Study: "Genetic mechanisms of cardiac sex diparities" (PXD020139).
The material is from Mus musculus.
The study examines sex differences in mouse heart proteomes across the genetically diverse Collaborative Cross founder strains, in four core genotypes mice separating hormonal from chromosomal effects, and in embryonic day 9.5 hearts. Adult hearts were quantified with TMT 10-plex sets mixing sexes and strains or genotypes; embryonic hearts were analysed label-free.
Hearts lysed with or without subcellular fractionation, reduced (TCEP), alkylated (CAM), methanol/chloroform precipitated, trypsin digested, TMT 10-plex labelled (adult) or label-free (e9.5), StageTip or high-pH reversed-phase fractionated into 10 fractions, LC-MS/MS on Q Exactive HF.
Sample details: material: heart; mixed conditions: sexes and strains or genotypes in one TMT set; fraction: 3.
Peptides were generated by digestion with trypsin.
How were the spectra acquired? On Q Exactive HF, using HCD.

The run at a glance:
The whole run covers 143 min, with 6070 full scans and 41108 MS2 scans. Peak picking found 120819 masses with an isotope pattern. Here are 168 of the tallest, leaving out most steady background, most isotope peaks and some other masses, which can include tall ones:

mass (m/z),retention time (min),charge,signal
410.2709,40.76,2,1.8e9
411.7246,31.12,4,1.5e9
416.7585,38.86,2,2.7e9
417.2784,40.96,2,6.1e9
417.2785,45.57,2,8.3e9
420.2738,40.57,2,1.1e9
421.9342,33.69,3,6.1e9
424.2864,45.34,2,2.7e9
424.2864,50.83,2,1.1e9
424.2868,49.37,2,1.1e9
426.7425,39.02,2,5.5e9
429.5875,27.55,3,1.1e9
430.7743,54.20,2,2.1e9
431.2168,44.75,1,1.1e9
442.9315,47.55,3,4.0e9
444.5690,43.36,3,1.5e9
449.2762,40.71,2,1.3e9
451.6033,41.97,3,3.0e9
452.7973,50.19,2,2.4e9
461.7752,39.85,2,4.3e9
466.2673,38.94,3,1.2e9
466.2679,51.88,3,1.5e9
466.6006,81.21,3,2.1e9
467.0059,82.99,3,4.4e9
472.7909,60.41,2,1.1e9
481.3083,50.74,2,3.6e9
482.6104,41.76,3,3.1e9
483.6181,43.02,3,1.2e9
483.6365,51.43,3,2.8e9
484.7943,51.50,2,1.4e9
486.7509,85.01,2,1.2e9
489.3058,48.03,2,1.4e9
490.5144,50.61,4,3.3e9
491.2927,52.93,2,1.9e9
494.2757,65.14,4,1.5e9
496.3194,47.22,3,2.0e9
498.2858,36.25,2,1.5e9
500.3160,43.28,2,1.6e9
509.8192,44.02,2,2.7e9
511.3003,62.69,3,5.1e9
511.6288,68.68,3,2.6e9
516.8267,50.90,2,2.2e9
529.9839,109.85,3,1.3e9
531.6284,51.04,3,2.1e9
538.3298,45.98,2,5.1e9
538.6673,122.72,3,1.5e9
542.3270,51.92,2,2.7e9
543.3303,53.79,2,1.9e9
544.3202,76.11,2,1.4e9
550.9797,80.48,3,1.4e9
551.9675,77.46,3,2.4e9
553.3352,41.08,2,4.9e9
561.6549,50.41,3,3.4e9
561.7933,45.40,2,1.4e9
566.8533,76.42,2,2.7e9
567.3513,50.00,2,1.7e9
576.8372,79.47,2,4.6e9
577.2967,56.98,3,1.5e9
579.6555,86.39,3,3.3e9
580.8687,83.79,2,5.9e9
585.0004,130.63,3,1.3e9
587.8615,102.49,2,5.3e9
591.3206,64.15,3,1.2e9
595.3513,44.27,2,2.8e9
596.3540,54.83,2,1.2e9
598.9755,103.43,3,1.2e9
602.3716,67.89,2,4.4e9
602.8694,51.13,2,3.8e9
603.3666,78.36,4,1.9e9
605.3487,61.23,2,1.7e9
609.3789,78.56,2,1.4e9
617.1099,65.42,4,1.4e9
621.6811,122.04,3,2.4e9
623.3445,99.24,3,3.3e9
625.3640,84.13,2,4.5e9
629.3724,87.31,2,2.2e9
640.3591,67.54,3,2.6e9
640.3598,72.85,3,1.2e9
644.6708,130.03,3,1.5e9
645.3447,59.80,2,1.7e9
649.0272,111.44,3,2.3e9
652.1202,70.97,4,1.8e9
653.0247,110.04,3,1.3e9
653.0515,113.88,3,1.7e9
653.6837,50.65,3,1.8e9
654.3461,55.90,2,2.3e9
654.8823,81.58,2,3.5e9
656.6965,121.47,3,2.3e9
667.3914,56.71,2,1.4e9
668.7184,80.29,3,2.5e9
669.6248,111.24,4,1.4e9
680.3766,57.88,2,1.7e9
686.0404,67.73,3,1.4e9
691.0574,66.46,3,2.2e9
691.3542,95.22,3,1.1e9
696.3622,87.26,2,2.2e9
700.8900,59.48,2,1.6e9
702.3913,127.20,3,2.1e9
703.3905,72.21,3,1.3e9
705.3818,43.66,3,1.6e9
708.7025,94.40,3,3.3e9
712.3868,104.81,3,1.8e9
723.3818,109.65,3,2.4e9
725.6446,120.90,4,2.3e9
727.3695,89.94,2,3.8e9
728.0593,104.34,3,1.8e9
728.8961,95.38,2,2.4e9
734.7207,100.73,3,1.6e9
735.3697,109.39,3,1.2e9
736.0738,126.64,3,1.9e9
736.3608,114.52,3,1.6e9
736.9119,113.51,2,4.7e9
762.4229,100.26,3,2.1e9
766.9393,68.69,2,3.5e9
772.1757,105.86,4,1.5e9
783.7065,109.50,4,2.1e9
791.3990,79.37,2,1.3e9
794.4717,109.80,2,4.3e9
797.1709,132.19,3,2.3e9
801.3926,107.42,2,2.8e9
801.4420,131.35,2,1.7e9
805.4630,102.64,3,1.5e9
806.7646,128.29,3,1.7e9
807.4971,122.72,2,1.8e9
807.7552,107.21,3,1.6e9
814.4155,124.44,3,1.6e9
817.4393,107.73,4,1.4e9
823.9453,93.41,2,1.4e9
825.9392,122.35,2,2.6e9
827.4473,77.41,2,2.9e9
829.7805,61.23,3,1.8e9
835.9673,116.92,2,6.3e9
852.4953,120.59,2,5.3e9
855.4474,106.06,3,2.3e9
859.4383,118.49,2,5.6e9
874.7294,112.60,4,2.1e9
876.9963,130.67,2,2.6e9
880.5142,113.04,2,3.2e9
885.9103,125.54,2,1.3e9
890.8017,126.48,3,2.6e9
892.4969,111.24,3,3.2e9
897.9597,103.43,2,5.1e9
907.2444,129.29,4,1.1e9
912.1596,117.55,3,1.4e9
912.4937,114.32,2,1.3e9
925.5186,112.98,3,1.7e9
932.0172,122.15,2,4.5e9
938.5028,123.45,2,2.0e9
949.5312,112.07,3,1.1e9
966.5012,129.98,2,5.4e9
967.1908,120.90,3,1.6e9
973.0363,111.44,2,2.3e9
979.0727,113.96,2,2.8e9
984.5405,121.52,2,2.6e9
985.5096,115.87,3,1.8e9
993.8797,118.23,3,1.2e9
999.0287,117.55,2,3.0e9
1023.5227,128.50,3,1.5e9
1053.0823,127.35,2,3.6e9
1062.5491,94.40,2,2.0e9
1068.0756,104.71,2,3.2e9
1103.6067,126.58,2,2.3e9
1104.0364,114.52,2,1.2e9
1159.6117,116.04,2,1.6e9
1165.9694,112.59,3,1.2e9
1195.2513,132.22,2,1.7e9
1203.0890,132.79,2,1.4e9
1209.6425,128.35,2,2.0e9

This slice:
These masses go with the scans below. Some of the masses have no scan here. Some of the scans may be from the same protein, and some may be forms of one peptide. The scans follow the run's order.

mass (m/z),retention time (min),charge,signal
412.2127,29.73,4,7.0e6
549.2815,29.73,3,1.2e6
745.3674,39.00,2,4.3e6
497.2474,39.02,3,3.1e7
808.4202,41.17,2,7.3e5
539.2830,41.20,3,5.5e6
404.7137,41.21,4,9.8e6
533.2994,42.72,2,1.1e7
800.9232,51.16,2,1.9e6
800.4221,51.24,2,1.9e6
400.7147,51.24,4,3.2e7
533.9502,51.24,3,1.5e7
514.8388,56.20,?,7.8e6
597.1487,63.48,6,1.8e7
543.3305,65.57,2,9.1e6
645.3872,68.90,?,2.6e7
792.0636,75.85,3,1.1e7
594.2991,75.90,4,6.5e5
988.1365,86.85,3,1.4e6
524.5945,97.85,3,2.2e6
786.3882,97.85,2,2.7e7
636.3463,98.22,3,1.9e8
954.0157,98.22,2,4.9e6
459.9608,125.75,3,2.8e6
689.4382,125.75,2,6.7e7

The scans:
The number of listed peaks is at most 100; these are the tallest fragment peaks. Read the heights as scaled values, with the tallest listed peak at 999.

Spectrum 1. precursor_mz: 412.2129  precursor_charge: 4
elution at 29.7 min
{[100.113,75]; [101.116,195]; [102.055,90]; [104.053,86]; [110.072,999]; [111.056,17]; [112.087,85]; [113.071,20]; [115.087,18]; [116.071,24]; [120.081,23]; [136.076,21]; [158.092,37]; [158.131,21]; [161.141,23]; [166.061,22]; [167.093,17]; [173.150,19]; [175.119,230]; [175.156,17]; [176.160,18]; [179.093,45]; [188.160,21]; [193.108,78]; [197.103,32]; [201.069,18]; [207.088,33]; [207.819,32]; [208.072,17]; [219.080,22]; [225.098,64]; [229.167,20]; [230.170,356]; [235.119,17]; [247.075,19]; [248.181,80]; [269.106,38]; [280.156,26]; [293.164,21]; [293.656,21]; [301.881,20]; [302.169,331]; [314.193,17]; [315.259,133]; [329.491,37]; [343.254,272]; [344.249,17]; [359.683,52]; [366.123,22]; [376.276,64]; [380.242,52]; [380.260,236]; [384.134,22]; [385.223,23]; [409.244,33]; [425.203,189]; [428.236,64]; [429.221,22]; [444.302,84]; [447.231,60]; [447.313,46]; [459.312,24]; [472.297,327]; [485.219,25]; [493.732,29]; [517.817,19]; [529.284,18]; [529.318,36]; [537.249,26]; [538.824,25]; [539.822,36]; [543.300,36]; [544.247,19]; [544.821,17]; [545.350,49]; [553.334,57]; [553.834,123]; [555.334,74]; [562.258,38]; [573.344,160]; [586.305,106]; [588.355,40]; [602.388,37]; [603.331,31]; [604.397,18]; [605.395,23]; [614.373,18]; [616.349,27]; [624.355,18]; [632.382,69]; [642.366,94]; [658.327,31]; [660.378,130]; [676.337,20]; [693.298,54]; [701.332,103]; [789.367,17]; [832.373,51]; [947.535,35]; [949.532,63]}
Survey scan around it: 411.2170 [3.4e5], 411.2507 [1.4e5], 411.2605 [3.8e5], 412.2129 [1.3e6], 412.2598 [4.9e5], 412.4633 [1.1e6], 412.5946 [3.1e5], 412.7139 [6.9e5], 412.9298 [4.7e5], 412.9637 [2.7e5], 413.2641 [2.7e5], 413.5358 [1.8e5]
Ions assigned: 110.072 (H immonium), 230.170 (tag ion), 302.169 (y(5)(2+)), 472.297 (b(2)), 343.254 (b(1)), 175.119 (y(1)), 425.203 (y(7)(2+)), 573.344 (b(3)), 315.259 (a(1)), 660.378 (b(4)), 586.305 (y(5)-17), 701.332 (y(6)-17), 642.366 (b(4)-18), 102.055 (E immonium), 104.053 (M immonium), 112.087 (R-17 immonium), 444.302 (a(2)), 555.334 (b(3)-18), 632.382 (a(4)), 225.098 (internal SH), 428.236 (y(3)-17), 359.683 (y(6)(2+)), 832.373 (y(7)-17), 545.350 (a(3)), 269.106 (internal HM), 329.491 (y(8)(3+)), 158.092 (y(1)-17), 207.088 (internal SH-18), 197.103 (internal SH-28), 603.331 (y(5)), 493.732 (y(8)(2+)), 537.249 (y(9)(2+)), 485.219 (y(8)-17(2+)), 384.134 (internal HMD), 219.080 (internal MD-28), 429.221 (internal GTNR), 293.656 (y(5)-17(2+)), 293.164 (y(5)-18(2+)), 247.075 (internal MD), 529.284 (y(4)-17), 314.193 (y(2)-17)
Likeliest peptide: (+229.16)-IETSHMDGTNRR
Match confidence: 0.99
Other contenders: none close

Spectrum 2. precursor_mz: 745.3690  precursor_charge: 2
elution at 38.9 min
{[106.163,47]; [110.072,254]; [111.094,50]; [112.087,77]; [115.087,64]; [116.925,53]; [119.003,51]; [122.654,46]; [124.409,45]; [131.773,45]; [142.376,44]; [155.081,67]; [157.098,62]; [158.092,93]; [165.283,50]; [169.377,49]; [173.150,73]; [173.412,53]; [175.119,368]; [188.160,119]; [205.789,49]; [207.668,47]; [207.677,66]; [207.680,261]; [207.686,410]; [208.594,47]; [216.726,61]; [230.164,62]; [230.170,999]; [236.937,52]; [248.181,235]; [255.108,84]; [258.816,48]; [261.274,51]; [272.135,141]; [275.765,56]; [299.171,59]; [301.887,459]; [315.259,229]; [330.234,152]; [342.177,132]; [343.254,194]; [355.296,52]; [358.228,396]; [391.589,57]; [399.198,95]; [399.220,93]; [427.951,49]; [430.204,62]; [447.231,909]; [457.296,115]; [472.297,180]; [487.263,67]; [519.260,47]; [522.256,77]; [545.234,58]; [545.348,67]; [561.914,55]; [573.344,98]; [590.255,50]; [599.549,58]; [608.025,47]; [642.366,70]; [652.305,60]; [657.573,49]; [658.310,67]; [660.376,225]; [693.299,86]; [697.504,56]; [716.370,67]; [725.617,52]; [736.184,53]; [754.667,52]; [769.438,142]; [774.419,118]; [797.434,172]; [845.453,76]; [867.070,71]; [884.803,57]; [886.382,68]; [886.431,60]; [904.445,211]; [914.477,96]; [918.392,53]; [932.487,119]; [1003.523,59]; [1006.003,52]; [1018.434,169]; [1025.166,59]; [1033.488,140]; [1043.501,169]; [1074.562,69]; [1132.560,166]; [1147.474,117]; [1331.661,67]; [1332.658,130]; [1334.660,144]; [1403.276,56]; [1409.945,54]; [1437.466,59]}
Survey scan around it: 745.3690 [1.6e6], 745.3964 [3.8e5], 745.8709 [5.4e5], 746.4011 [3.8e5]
Against scan 1, this peptide measures about 156.10 Da lighter. Shared peaks include scan 1's b(1), b(2), b(3), b(4) and y(1). Moved by the same mass: that scan's y(5) to 447.231 (y(4) here).
Ions assigned: 230.170 (tag ion), 447.231 (y(4)), 175.119 (y(1)), 110.072 (H immonium), 315.259 (a(1)), 660.376 (b(4)), 343.254 (b(1)), 472.297 (b(2)), 797.434 (b(5)), 1043.501 (b(7)), 1018.434 (y(9)), 769.438 (a(5)), 272.135 (y(2)-17), 1147.474 (y(10)), 573.344 (b(3)), 399.220 (b(5)(2+)), 158.092 (y(1)-17), 693.299 (y(6)), 522.256 (b(7)(2+)), 112.087 (R-17 immonium), 642.366 (b(4)-18), 545.348 (a(3)), 658.310 (b(10)(2+)), 430.204 (y(4)-17), 545.234 (y(5)-17)
Likeliest peptide: (+229.16)-IETSHMDGTNR
Match confidence: 0.99
Other contenders: none close
Probable co-eluting peptide: (+229.16)-QVESTASAAGPSR (2+, m/z 745.40): 457.296 (b(2)), 487.263 (y(5)), 716.370 (y(8)), 774.419 (b(5)), 845.453 (b(6)), 904.445 (y(10)), 932.487 (b(7)), 1003.523 (b(8)), 1033.488 (y(11)), 1074.562 (b(9)), 1132.560 (y(12))

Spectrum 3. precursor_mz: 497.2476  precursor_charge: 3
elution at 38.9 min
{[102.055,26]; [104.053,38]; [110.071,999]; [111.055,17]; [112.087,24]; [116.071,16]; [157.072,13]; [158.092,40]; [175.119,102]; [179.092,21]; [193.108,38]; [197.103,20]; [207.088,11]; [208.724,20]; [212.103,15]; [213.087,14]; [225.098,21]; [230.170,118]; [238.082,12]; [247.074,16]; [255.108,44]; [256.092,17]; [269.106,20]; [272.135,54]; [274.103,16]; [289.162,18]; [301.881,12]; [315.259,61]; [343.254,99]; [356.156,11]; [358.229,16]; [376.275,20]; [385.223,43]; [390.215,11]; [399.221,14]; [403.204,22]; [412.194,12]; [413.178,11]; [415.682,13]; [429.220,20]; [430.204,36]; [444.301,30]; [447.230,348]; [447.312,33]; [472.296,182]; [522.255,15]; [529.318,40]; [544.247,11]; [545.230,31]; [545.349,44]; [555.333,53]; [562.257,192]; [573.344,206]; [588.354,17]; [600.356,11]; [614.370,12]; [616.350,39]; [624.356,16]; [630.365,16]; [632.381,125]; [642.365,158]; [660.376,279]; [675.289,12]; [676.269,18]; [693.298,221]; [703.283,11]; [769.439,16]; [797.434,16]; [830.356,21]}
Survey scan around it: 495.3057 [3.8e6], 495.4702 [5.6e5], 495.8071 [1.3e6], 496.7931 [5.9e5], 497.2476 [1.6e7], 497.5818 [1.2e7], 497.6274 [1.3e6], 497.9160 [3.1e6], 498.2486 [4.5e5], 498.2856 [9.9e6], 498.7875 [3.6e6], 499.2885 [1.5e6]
Same neutral mass as scan 2, in a different charge state and at about the same time. Shared peaks include that scan's b(3), b(4), b(5), b(5)(2+), b(7)(2+), y(1), y(4) and y(6).
Ions assigned: 110.071 (H immonium), 447.230 (y(4)), 660.376 (b(4)), 693.298 (y(6)), 573.344 (b(3)), 562.257 (y(5)), 472.296 (b(2)), 642.365 (b(4)-18), 632.381 (a(4)), 230.170 (tag ion), 175.119 (y(1)), 343.254 (b(1)), 315.259 (a(1)), 272.135 (y(2)-17), 555.333 (b(3)-18), 545.349 (a(3)), 158.092 (y(1)-17), 104.053 (M immonium), 430.204 (y(4)-17), 545.230 (y(5)-17), 444.301 (a(2)), 102.055 (E immonium), 112.087 (R-17 immonium), 830.356 (y(7)), 225.098 (internal SH), 429.220 (y(4)-18), 197.103 (internal SH-28), 269.106 (internal HM), 676.269 (y(6)-17), 289.162 (y(2)), 256.092 (internal DGT-18), 247.074 (internal MD), 274.103 (internal DGT), 769.439 (a(5)), 797.434 (b(5)), 522.255 (b(7)(2+)), 399.221 (b(5)(2+)), 415.682 (y(7)(2+)), 675.289 (y(6)-18), 207.088 (internal SH-18), 544.247 (y(5)-18)
Likeliest peptide: (+229.16)-IETSHMDGTNR
Match confidence: 0.99
Other contenders: none close

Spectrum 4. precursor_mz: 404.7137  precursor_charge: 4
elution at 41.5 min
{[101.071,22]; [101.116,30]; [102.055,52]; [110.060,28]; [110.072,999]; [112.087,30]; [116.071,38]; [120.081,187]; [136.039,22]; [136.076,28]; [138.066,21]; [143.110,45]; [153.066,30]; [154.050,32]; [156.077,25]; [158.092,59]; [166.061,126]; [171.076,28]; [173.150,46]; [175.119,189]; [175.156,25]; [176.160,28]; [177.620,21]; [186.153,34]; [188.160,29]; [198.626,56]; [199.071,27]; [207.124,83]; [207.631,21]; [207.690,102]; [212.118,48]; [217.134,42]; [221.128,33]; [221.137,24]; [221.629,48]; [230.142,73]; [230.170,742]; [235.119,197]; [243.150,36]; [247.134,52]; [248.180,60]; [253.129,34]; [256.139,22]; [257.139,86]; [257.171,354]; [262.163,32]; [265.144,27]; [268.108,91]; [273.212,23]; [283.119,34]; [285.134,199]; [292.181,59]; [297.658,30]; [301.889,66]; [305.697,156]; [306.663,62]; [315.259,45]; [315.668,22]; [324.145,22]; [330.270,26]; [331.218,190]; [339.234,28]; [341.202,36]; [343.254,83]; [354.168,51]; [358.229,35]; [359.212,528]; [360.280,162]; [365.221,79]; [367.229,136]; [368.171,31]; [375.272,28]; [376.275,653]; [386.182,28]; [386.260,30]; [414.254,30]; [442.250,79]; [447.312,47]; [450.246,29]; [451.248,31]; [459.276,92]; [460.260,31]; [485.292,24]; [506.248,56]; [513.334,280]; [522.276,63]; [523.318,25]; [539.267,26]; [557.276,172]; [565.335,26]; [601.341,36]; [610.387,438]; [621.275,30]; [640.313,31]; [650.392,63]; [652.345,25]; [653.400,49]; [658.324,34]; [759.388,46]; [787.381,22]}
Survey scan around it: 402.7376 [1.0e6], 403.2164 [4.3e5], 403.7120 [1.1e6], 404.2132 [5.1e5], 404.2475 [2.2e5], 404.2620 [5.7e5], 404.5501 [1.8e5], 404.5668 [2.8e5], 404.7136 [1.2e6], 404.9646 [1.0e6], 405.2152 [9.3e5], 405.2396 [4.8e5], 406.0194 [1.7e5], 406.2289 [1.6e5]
Ions assigned: 110.072 (H immonium), 230.170 (tag ion), 376.275 (y(1)), 359.212 (b(1)), 610.387 (y(3)), 257.171 (y(2)(2+)), 513.334 (y(2)), 285.134 (internal FH), 235.119 (internal HP), 331.218 (a(1)), 120.081 (F immonium), 557.276 (b(3)-64), 305.697 (y(3)(2+)), 257.139 (internal FH-28), 207.124 (internal HP-28), 442.250 (b(2)-64), 506.248 (b(2)), 102.055 (E immonium), 658.324 (b(4)-64), 368.171 (internal TFH-18), 621.275 (b(3)), 386.182 (internal TFH)
Likeliest peptide: (+229.16)-EM(+15.99)DTFHPHK(+229.16)
Match confidence: 0.95
Other contenders: none close

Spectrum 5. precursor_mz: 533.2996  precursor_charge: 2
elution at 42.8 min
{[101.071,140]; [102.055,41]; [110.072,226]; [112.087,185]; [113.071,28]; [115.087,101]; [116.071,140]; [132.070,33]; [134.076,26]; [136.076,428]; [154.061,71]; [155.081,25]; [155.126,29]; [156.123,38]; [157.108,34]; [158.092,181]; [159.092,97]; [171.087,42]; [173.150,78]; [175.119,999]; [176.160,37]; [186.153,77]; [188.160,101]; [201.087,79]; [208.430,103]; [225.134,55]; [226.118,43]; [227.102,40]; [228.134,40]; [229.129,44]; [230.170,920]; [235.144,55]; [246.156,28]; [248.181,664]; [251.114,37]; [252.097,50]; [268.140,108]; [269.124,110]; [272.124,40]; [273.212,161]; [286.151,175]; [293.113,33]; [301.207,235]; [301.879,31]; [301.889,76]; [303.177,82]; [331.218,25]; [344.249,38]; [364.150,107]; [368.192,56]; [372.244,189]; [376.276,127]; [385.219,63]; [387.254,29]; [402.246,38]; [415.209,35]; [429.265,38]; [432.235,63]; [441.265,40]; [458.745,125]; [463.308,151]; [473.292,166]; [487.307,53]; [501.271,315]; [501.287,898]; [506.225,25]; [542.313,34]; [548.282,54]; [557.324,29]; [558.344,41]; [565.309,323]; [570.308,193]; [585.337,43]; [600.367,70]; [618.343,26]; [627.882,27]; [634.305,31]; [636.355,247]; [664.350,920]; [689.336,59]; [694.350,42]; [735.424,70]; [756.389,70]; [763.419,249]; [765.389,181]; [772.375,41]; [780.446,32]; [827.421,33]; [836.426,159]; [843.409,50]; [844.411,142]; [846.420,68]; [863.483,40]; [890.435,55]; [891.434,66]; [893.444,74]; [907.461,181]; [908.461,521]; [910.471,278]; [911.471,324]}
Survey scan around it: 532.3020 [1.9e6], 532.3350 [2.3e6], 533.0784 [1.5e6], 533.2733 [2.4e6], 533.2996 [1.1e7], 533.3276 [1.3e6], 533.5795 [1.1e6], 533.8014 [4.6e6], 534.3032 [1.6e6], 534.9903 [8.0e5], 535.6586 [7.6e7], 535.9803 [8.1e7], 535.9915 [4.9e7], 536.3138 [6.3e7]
Ions assigned: 175.119 (y(1)), 230.170 (tag ion), 664.350 (b(4)), 501.287 (b(3)), 136.076 (Y immonium), 565.309 (y(4)), 763.419 (b(5)), 636.355 (a(4)), 301.207 (b(1)), 372.244 (b(2)), 112.087 (R-17 immonium), 765.389 (y(6)), 158.092 (y(1)-17), 286.151 (y(2)-17), 473.292 (a(3)), 273.212 (a(1)), 101.071 (Q immonium), 364.150 (internal AEY), 303.177 (y(2)), 735.424 (a(5)), 385.219 (y(3)-17), 548.282 (y(4)-17), 694.350 (y(5)), 102.055 (E immonium), 402.246 (y(3)), 344.249 (a(2)), 157.108 (y(1)-18)
Likeliest peptide: (+229.16)-AAEYVQR
Match confidence: 0.99
Other contenders: none close

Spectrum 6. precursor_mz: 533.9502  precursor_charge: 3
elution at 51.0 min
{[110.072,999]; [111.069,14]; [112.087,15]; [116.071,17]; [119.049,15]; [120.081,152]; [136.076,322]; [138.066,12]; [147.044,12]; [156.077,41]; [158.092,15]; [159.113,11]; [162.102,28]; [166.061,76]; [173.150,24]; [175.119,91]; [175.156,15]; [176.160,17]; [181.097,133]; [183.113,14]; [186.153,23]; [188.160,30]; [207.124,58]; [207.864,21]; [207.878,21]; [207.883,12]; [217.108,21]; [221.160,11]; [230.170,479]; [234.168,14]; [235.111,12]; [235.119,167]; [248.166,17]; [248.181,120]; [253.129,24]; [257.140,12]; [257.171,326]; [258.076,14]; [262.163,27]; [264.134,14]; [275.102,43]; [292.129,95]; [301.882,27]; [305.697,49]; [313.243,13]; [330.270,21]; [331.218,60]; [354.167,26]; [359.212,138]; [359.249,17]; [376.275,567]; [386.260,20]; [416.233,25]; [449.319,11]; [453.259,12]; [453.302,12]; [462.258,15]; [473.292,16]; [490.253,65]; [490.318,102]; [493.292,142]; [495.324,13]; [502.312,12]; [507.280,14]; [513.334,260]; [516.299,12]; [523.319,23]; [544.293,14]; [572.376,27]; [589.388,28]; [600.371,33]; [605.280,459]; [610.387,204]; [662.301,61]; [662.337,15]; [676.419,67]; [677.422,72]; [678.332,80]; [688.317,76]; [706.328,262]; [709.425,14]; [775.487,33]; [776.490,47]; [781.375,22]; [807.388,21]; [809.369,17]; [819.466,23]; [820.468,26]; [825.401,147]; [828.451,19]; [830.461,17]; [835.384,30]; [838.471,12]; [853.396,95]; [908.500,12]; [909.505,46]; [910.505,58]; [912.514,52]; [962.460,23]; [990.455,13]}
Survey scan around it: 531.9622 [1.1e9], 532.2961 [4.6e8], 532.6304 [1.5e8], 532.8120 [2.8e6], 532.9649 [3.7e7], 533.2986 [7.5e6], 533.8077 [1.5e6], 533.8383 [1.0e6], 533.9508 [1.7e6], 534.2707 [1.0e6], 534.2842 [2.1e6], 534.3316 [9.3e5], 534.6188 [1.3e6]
Compared with scan 4, the neutral mass is about 16.00 Da lighter. Recurring here: scan 4's b(1), y(1), y(2), y(2)(2+), y(3) and y(3)(2+). Moved by the same mass: that scan's b(2) to 490.253, b(3) to 605.280.
Ions assigned: 110.072 (H immonium), 376.275 (y(1)), 230.170 (tag ion), 605.280 (b(3)), 257.171 (y(2)(2+)), 706.328 (b(4)), 513.334 (y(2)), 610.387 (y(3)), 235.119 (internal HP), 120.081 (F immonium), 825.401 (a(5)), 359.212 (b(1)), 853.396 (b(5)), 678.332 (a(4)), 688.317 (b(4)-18), 490.253 (b(2)), 331.218 (a(1)), 207.124 (internal HP-28), 305.697 (y(3)(2+)), 835.384 (b(5)-18), 962.460 (a(6)), 359.249 (y(1)-17), 462.258 (a(2)), 495.324 (y(2)-18), 990.455 (b(6))
Likeliest peptide: (+229.16)-EMDTFHPHK(+229.16)
Match confidence: 0.99
Other contenders: none close

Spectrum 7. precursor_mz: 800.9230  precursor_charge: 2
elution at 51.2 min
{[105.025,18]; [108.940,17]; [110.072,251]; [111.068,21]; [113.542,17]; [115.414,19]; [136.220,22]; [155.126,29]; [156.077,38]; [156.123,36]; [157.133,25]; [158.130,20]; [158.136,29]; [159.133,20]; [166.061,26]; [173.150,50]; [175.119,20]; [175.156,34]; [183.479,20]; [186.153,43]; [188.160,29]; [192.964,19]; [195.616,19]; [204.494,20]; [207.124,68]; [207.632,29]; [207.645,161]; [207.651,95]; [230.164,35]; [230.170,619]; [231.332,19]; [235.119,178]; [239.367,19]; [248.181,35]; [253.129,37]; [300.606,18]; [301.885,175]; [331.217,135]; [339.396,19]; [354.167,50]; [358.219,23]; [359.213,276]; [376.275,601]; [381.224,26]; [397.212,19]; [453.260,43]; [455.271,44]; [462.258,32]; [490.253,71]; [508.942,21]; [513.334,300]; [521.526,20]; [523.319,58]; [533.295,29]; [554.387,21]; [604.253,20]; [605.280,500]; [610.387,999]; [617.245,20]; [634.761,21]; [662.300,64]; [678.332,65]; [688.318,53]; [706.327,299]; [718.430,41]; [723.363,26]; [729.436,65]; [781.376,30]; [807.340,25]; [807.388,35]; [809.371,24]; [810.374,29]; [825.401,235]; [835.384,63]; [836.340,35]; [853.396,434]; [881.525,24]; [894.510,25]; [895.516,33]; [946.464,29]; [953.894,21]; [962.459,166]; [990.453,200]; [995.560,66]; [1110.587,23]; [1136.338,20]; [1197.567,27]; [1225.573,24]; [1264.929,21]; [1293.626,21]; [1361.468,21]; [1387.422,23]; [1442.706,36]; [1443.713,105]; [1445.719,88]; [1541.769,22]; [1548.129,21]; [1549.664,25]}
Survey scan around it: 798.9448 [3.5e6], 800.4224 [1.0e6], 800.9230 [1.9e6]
Ions assigned: 610.387 (y(3)), 230.170 (tag ion), 376.275 (y(1)), 605.280 (b(3)), 853.396 (b(5)), 513.334 (y(2)), 706.327 (b(4)), 359.213 (b(1)), 110.072 (H immonium), 825.401 (a(5)), 990.453 (b(6)), 235.119 (internal HP), 962.459 (a(6)), 331.217 (a(1)), 490.253 (b(2)), 207.124 (internal HP-28), 995.560 (y(6)), 729.436 (y(4)-18), 678.332 (a(4)), 835.384 (b(5)-18), 688.318 (b(4)-18), 895.516 (y(5) 13C), 462.258 (a(2)), 894.510 (y(5)), 1110.587 (y(7))
Likeliest peptide: (+229.16)-EMDTFHPHK(+229.16) selected as M+1
Match confidence: 0.99
Other contenders: none close

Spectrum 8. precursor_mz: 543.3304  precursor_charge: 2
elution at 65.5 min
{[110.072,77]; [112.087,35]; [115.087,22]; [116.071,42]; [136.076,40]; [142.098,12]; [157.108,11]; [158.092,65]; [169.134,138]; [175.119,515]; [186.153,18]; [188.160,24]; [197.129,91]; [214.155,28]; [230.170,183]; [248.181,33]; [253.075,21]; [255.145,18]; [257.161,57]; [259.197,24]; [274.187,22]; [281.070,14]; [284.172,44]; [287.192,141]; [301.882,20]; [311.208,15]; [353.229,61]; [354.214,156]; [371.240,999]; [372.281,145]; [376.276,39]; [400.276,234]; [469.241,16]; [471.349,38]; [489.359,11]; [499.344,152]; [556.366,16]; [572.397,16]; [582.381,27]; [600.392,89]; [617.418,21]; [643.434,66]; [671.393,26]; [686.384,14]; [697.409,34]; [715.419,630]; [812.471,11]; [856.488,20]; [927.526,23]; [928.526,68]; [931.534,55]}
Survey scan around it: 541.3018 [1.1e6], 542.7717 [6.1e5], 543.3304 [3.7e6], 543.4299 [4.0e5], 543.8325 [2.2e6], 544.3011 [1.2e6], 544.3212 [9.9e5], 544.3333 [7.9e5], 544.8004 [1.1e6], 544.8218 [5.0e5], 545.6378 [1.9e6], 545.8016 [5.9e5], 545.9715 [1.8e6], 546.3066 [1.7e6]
Ions assigned: 371.240 (y(3)), 715.419 (b(5)), 175.119 (y(1)), 400.276 (b(2)), 230.170 (tag ion), 354.214 (y(3)-17), 499.344 (b(3)), 372.281 (a(2)), 287.192 (b(1)), 169.134 (internal PV-28), 197.129 (internal PV), 600.392 (b(4)), 158.092 (y(1)-17), 353.229 (y(3)-18), 257.161 (y(2)-17), 471.349 (a(3)), 112.087 (R-17 immonium), 697.409 (b(5)-18), 582.381 (b(4)-18), 259.197 (a(1)), 274.187 (y(2)), 572.397 (a(4)), 469.241 (y(4)-17), 686.384 (y(6)), 157.108 (y(1)-18), 812.471 (b(6))
Likeliest peptide: (+229.16)-GIVTDPVR
Match confidence: 0.99
Other contenders: none close

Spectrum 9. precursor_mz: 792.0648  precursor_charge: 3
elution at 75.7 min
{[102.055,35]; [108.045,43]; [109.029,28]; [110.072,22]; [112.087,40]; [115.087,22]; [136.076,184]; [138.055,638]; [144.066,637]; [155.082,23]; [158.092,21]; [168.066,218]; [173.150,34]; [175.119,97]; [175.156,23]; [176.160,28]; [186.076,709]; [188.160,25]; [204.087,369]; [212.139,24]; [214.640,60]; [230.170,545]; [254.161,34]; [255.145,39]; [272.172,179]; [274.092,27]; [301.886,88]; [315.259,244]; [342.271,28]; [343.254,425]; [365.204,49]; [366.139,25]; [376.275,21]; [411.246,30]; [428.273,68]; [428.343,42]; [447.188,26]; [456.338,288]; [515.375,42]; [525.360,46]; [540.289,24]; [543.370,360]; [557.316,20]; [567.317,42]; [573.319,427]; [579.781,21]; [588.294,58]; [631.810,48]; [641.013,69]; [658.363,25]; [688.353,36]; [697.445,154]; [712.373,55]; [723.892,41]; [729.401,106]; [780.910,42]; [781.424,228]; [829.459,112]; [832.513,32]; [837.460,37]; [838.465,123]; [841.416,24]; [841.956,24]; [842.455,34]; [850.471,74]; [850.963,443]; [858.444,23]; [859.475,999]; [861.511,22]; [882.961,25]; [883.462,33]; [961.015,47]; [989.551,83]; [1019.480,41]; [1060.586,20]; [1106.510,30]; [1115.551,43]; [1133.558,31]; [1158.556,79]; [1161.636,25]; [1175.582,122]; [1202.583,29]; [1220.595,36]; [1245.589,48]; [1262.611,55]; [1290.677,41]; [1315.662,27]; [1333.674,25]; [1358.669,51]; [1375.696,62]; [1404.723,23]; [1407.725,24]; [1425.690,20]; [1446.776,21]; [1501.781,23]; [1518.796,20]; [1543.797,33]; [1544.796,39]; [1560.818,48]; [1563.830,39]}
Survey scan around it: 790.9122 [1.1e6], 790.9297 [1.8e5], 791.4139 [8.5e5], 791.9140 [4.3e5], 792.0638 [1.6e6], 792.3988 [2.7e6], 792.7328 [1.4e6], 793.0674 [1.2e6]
Ions assigned: 859.475 (Y0(2+)), 186.076 (oxonium HexNAc-H2O), 138.055 (oxonium HexNAc fragment), 144.066 (oxonium HexNAc fragment), 230.170 (tag ion), 573.319 (Y0(3+)), 343.254 (b(1)), 204.087 (oxonium HexNAc), 543.370 (b(3)), 456.338 (b(2)), 315.259 (a(1)), 168.066 (oxonium HexNAc-2H2O), 136.076 (Y immonium), 272.172 (y(2)), 697.445 (b(5)), 1175.582 (y(10)), 729.401 (y(6)), 175.119 (y(1)), 989.551 (b(7)), 1158.556 (y(10)-17), 641.013 (Y1(3+)), 428.273 (y(3)), 1375.696 (y(12)), 214.640 (y(3)(2+)), 588.294 (y(10)(2+)), 712.373 (y(6)-17), 1262.611 (y(11)), 1358.669 (y(12)-17), 365.204 (y(6)(2+)), 1245.589 (y(11)-17), 631.810 (y(11)(2+)), 961.015 (Y1(2+)), 525.360 (b(3)-18), 428.343 (a(2)), 515.375 (a(3)), 1290.677 (b(10)), 723.892 (b(11)(2+)), 112.087 (R-17 immonium), 255.145 (y(2)-17), 688.353 (y(12)(2+)), 102.055 (E immonium), 254.161 (y(2)-18), 411.246 (y(3)-17), 274.092 (oxonium NeuAc-H2O), 447.188 (internal PGYE), 1161.636 (b(9)), 658.363 (y(5)), 366.139 (oxonium HexHexNAc), 540.289 (y(4)-17), 841.416 (y(7)-17), 155.082 (internal PG), 858.444 (y(7)), 1446.776 (b(11)), 579.781 (y(10)-17(2+)), 158.092 (y(1)-17), 557.316 (y(4)), 1060.586 (b(8))
Likeliest peptide: (+229.16)-ILSPGYEATERPR plus O-linked sugar of composition HexNAc1Hex1NeuAc1 (+656.228 Da), site not determined
Match confidence: 0.90
Other contenders: none close

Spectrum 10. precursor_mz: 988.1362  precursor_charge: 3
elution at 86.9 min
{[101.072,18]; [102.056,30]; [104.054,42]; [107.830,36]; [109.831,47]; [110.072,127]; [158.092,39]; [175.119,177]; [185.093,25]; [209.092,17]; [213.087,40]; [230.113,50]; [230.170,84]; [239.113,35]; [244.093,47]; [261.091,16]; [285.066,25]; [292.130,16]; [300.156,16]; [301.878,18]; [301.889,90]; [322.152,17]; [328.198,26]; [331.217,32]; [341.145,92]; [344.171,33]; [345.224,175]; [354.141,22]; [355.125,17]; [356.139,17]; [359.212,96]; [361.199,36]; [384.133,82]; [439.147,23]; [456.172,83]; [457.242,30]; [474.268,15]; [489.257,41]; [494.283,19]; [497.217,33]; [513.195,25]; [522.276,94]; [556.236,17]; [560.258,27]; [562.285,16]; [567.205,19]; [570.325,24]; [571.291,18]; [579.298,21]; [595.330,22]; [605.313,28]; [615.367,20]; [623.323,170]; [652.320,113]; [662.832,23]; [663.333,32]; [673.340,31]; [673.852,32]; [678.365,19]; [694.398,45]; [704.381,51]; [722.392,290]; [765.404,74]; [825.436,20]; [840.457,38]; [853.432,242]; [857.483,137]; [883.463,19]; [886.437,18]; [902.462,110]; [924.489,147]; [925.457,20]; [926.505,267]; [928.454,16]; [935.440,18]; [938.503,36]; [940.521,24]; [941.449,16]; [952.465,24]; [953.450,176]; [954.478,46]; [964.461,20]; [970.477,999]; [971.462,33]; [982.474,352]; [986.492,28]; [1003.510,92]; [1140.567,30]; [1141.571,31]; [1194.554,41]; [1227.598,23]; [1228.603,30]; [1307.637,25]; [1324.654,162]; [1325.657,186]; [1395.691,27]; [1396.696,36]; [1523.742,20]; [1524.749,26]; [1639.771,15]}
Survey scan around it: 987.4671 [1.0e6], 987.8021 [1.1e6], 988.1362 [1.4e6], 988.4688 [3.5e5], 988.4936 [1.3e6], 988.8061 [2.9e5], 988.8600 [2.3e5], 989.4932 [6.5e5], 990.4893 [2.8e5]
Ions assigned: 982.474 (b(6)), 722.392 (b(4)), 853.432 (b(5)), 1325.657 (y(10) 13C), 175.119 (y(1)), 623.323 (b(3)), 1324.654 (y(10)), 110.072 (H immonium), 652.320 (y(4)), 902.462 (y(6)), 359.212 (b(1)), 522.276 (b(2)), 341.145 (internal PDQ), 1003.510 (y(7)), 230.170 (tag ion), 456.172 (internal PDQD), 765.404 (y(5)), 704.381 (b(4)-18), 244.093 (internal DQ), 954.478 (a(6)), 694.398 (a(4)), 104.054 (M immonium), 1194.554 (b(8)), 489.257 (y(3)), 213.087 (internal PD), 158.092 (y(1)-17), 361.199 (y(2)), 1396.696 (y(11) 13C), 239.113 (internal HT), 344.171 (y(2)-17), 331.217 (a(1)), 663.333 (y(10)(2+) 13C), 673.340 (internal PSHTHI), 1141.571 (y(8) 13C), 1228.603 (y(9) 13C), 1140.567 (y(8)), 102.056 (E immonium), 986.492 (y(7)-17), 605.313 (b(3)-18), 1395.691 (y(11)), 560.258 (internal PSHTH), 1524.749 (y(13) 13C), 185.093 (internal PS), 1307.637 (y(10)-17), 513.195 (internal PDQDG), 1227.598 (y(9)), 662.832 (y(10)(2+)), 595.330 (a(3)), 964.461 (b(6)-18), 825.436 (a(5)), 1523.742 (y(13)), 494.283 (a(2)), 101.072 (Q immonium), 322.152 (internal PSH), 292.130 (internal YQ), 261.091 (internal ME)
Likeliest peptide: (+229.16)-EYTVMEPDQDGAAPSHTHIYQWR selected as M+2
Match confidence: 0.99
Other contenders: none close

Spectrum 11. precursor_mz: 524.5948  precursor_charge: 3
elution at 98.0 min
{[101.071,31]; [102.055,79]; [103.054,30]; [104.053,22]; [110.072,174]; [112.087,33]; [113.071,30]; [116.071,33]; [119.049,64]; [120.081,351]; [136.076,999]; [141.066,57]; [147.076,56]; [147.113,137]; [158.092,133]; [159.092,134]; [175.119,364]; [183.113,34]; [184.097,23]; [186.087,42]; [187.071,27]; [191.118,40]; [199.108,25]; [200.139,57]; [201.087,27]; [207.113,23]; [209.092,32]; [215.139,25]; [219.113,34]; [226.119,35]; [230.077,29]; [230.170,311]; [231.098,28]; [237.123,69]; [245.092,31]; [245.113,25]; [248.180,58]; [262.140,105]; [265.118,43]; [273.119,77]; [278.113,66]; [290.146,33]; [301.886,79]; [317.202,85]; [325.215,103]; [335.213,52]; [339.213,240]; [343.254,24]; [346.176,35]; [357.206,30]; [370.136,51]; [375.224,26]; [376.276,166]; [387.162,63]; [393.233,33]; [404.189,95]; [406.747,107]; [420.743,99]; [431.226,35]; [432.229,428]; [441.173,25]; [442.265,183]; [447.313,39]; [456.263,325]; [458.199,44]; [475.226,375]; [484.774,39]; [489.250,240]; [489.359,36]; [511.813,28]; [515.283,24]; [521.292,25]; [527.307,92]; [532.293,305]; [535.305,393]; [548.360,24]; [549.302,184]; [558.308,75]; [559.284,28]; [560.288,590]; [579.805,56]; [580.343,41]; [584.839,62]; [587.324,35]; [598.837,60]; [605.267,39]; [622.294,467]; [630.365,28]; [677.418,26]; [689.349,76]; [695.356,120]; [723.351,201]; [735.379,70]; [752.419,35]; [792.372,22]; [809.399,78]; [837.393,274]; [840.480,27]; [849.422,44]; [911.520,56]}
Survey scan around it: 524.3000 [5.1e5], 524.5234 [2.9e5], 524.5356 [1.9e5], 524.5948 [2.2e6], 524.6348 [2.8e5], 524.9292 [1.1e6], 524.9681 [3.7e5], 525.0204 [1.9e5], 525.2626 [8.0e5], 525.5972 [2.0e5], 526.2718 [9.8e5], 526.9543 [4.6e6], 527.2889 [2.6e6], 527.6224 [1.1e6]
Ions assigned: 136.076 (Y immonium), 560.288 (b(4)), 622.294 (y(5)), 432.229 (b(2)), 475.226 (y(4)), 175.119 (y(1)), 120.081 (F immonium), 230.170 (tag ion), 532.293 (a(4)), 837.393 (b(6)), 489.250 (b(3)), 723.351 (b(5)), 158.092 (y(1)-17), 695.356 (a(5)), 404.189 (y(3)), 317.202 (b(1)), 809.399 (a(6)), 273.119 (y(2)-17), 735.379 (y(6)), 278.113 (internal YN), 387.162 (y(3)-17), 458.199 (y(4)-17), 849.422 (y(7)), 186.087 (internal AN), 191.118 (internal FA-28), 605.267 (y(5)-17), 219.113 (internal FA), 112.087 (R-17 immonium), 290.146 (y(2)), 230.077 (internal ND)
Likeliest peptide: (+229.16)-SN(+0.98)GAYNIFANDR
Match confidence: 0.99
Other contenders: none close

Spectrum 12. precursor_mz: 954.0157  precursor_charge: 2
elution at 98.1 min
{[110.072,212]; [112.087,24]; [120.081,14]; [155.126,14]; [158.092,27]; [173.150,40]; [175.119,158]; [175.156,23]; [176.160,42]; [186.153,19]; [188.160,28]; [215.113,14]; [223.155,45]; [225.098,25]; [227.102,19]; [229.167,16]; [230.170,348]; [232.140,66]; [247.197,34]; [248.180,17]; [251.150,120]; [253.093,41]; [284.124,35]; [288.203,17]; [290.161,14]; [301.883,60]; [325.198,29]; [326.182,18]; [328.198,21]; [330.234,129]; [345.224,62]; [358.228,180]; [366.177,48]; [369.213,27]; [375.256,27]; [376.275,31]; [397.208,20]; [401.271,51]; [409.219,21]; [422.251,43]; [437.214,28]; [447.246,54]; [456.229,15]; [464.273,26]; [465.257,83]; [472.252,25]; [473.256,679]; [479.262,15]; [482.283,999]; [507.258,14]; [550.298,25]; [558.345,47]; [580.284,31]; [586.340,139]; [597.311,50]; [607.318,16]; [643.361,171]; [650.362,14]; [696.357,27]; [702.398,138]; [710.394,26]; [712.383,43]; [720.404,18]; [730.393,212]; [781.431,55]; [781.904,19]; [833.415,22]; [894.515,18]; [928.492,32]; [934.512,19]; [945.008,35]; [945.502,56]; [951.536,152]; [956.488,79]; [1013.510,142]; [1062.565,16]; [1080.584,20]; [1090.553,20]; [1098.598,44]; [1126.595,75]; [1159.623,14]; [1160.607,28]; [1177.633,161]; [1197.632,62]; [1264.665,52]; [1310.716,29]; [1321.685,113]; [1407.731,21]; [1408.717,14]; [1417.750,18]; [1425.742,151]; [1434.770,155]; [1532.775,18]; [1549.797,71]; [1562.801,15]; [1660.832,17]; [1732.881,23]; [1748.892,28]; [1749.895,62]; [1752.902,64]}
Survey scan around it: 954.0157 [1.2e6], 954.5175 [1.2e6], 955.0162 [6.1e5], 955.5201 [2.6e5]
Ions assigned: 482.283 (y(4)), 473.256 (b(2)), 230.170 (tag ion), 730.393 (b(5)), 110.072 (H immonium), 358.228 (b(1)), 643.361 (b(4)), 1177.633 (y(11)), 175.119 (y(1)), 1434.770 (y(14)), 951.536 (y(9)), 1425.742 (b(12)), 1013.510 (b(8)), 586.340 (b(3)), 702.398 (a(5)), 330.234 (a(1)), 251.150 (internal HL), 1321.685 (y(13)), 465.257 (y(4)-17), 956.488 (b(7)), 1126.595 (b(9)), 1549.797 (y(15)), 232.140 (y(2)), 345.224 (y(3)), 1197.632 (b(10)), 945.502 (parent-17(2+)), 781.431 (y(7)), 1264.665 (y(12)), 597.311 (y(5)), 366.177 (internal LDH), 558.345 (a(3)), 223.155 (internal HL-28), 1098.598 (a(9)), 712.383 (b(5)-18), 253.093 (internal DH), 945.008 (parent-18(2+)), 284.124 (internal PEG), 928.492 (a(7)), 580.284 (y(5)-17), 1310.716 (b(11)), 1160.607 (y(11)-17), 437.214 (internal ALDH), 158.092 (y(1)-17), 710.394 (y(6)), 464.273 (y(4)-18), 225.098 (internal DH-28), 112.087 (R-17 immonium), 1407.731 (b(12)-18), 328.198 (y(3)-17), 397.208 (internal PEGI), 1080.584 (y(10)), 781.904 (b(13)(2+)), 934.512 (y(9)-17), 227.102 (internal PE), 1417.750 (y(14)-17), 1532.775 (y(15)-17), 894.515 (y(8)), 1062.565 (y(10)-18), 1562.801 (b(13)), 479.262 (internal LDHL), 456.229 (b(2)-17), 215.113 (y(2)-17), 1159.623 (y(11)-18), 1408.717 (b(12)-17)
Likeliest peptide: (+229.16)-QDLGSPEGIALDHLGR
Match confidence: 0.99
Other contenders: none close

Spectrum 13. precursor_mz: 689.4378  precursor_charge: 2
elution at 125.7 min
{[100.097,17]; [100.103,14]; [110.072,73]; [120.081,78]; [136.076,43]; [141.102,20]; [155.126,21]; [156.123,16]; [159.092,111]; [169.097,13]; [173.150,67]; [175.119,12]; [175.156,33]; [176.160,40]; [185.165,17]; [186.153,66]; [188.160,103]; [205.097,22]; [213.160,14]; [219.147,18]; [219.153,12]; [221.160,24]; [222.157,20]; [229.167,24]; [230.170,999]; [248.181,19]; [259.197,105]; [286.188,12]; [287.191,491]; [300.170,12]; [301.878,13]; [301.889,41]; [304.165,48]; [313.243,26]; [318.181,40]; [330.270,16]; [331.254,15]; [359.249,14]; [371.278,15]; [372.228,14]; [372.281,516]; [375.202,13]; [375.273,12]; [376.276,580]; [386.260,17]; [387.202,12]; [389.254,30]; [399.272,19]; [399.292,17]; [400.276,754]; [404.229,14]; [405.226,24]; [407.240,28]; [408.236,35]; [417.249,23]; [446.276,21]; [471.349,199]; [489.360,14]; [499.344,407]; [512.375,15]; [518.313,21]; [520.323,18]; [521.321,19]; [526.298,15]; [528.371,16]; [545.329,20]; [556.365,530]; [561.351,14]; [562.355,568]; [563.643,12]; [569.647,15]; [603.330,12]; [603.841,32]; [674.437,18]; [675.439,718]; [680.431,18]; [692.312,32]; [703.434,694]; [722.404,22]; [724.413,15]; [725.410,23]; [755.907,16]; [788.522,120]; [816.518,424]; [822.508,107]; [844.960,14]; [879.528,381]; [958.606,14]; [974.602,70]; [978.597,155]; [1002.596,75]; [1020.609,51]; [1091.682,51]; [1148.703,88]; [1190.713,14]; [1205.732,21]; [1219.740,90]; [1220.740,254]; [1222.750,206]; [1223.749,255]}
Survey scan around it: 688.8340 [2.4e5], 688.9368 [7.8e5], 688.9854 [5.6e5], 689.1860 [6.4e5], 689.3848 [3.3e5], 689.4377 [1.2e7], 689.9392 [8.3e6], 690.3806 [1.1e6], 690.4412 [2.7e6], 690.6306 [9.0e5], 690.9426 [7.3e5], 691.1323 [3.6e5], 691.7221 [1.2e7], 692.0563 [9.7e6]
Ions assigned: 230.170 (tag ion), 400.276 (b(2)), 675.439 (y(3)), 703.434 (b(5)), 376.276 (y(1)), 562.355 (y(2)), 556.365 (b(4)), 372.281 (a(2)), 287.191 (b(1)), 816.518 (b(6)), 499.344 (b(3)), 879.528 (y(5)), 471.349 (a(3)), 978.597 (y(6)), 788.522 (a(6)), 159.092 (W immonium), 822.508 (y(4)), 259.197 (a(1)), 120.081 (F immonium), 1002.596 (b(7)), 974.602 (a(7)), 1091.682 (y(7)), 304.165 (internal VGF), 318.181 (internal GFL), 417.249 (internal LVGF), 205.097 (internal GF), 545.329 (y(2)-17), 680.431 (parent-18(2+)), 185.165 (internal LV-28), 528.371 (a(4)), 213.160 (internal LV), 359.249 (y(1)-17), 300.170 (internal LW)
Likeliest peptide: (+229.16)-GLVGFLWK(+229.16)
Match confidence: 0.99
Other contenders: none close

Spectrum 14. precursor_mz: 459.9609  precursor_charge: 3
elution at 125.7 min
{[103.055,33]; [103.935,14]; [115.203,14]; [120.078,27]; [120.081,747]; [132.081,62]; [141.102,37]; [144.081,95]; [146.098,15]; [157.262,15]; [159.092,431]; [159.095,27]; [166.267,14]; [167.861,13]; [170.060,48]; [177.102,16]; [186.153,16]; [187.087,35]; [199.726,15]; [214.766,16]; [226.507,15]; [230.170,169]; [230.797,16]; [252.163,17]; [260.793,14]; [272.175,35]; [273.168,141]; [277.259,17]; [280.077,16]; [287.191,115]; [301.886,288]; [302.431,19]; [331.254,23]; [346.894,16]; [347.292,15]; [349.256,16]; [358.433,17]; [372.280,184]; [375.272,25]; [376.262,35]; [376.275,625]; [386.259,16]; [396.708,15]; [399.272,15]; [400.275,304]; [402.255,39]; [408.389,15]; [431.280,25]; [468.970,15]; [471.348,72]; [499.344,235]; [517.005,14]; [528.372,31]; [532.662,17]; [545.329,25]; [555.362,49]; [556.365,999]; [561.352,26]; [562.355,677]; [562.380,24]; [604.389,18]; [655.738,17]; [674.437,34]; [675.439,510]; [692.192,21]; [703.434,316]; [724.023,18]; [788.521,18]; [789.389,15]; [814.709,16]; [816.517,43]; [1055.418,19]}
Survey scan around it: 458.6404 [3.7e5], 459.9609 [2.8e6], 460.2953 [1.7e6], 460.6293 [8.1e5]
Same neutral mass as scan 13, at another charge and at about the same time. Shared peaks include scan 13's b(2), b(3), b(4), b(5), b(6), y(1), y(2) and y(3).
Ions assigned: 556.365 (b(4)), 120.081 (F immonium), 562.355 (y(2)), 376.275 (y(1)), 675.439 (y(3)), 159.092 (W immonium), 703.434 (b(5)), 400.275 (b(2)), 499.344 (b(3)), 372.280 (a(2)), 230.170 (tag ion), 273.168 (y(2)-17(2+)), 287.191 (b(1)), 471.348 (a(3)), 816.517 (b(6)), 528.372 (a(4)), 545.329 (y(2)-17), 788.521 (a(6))
Likeliest peptide: (+229.16)-GLVGFLWK(+229.16)
Match confidence: 0.99
Other contenders: none close

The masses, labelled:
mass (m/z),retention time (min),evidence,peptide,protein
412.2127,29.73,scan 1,(+229.16)-IETSHMDGTNRR,Nid1
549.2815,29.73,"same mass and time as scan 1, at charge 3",(+229.16)-IETSHMDGTNRR,Nid1
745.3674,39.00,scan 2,(+229.16)-IETSHMDGTNR,Nid1
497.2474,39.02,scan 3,(+229.16)-IETSHMDGTNR,Nid1
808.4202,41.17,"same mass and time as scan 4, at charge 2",(+229.16)-EM(+15.99)DTFHPHK(+229.16),Nid1
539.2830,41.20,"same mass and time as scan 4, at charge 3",(+229.16)-EM(+15.99)DTFHPHK(+229.16),Nid1
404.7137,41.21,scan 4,(+229.16)-EM(+15.99)DTFHPHK(+229.16),Nid1
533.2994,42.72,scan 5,(+229.16)-AAEYVQR,Nid1
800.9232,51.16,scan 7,(+229.16)-EMDTFHPHK(+229.16) selected as M+1,Nid1
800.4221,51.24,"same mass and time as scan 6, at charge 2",(+229.16)-EMDTFHPHK(+229.16),Nid1
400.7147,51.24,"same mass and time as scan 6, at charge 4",(+229.16)-EMDTFHPHK(+229.16),Nid1
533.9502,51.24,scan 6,(+229.16)-EMDTFHPHK(+229.16),Nid1
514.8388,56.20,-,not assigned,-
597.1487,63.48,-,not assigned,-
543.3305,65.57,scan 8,(+229.16)-GIVTDPVR,Nid1
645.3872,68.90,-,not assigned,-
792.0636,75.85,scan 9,"(+229.16)-ILSPGYEATERPR plus O-linked sugar of composition HexNAc1Hex1NeuAc1 (+656.228 Da), site not determined",Nid1
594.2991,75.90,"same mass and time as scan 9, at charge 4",(+229.16)-ILSPGYEATERPR + O-linked sugar of composition HexNAc1Hex1NeuAc1 (+656.228 Da) (site open),Nid1
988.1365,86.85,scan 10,(+229.16)-EYTVMEPDQDGAAPSHTHIYQWR selected as M+2,Nid1
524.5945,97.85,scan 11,(+229.16)-SN(+0.98)GAYNIFANDR,Nid1
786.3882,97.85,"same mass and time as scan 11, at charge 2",(+229.16)-SN(+0.98)GAYNIFANDR,Nid1
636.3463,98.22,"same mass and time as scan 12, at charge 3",(+229.16)-QDLGSPEGIALDHLGR,Nid1
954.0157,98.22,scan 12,(+229.16)-QDLGSPEGIALDHLGR,Nid1
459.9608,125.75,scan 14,(+229.16)-GLVGFLWK(+229.16),Nid1
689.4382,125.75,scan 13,(+229.16)-GLVGFLWK(+229.16),Nid1

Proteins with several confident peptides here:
- Scans 1, 2, 3, 4, 5, 6, 7, 8, 9, 10, 11, 12, 13 and 14: 10 peptides of Nidogen-1 (Nid1, P10493). These scans cover residues 134-140, 224-243, 329-341, 586-608, 1016-1031, 1066-1073, 1088-1099 and 1181-1189 of its 1245 residues.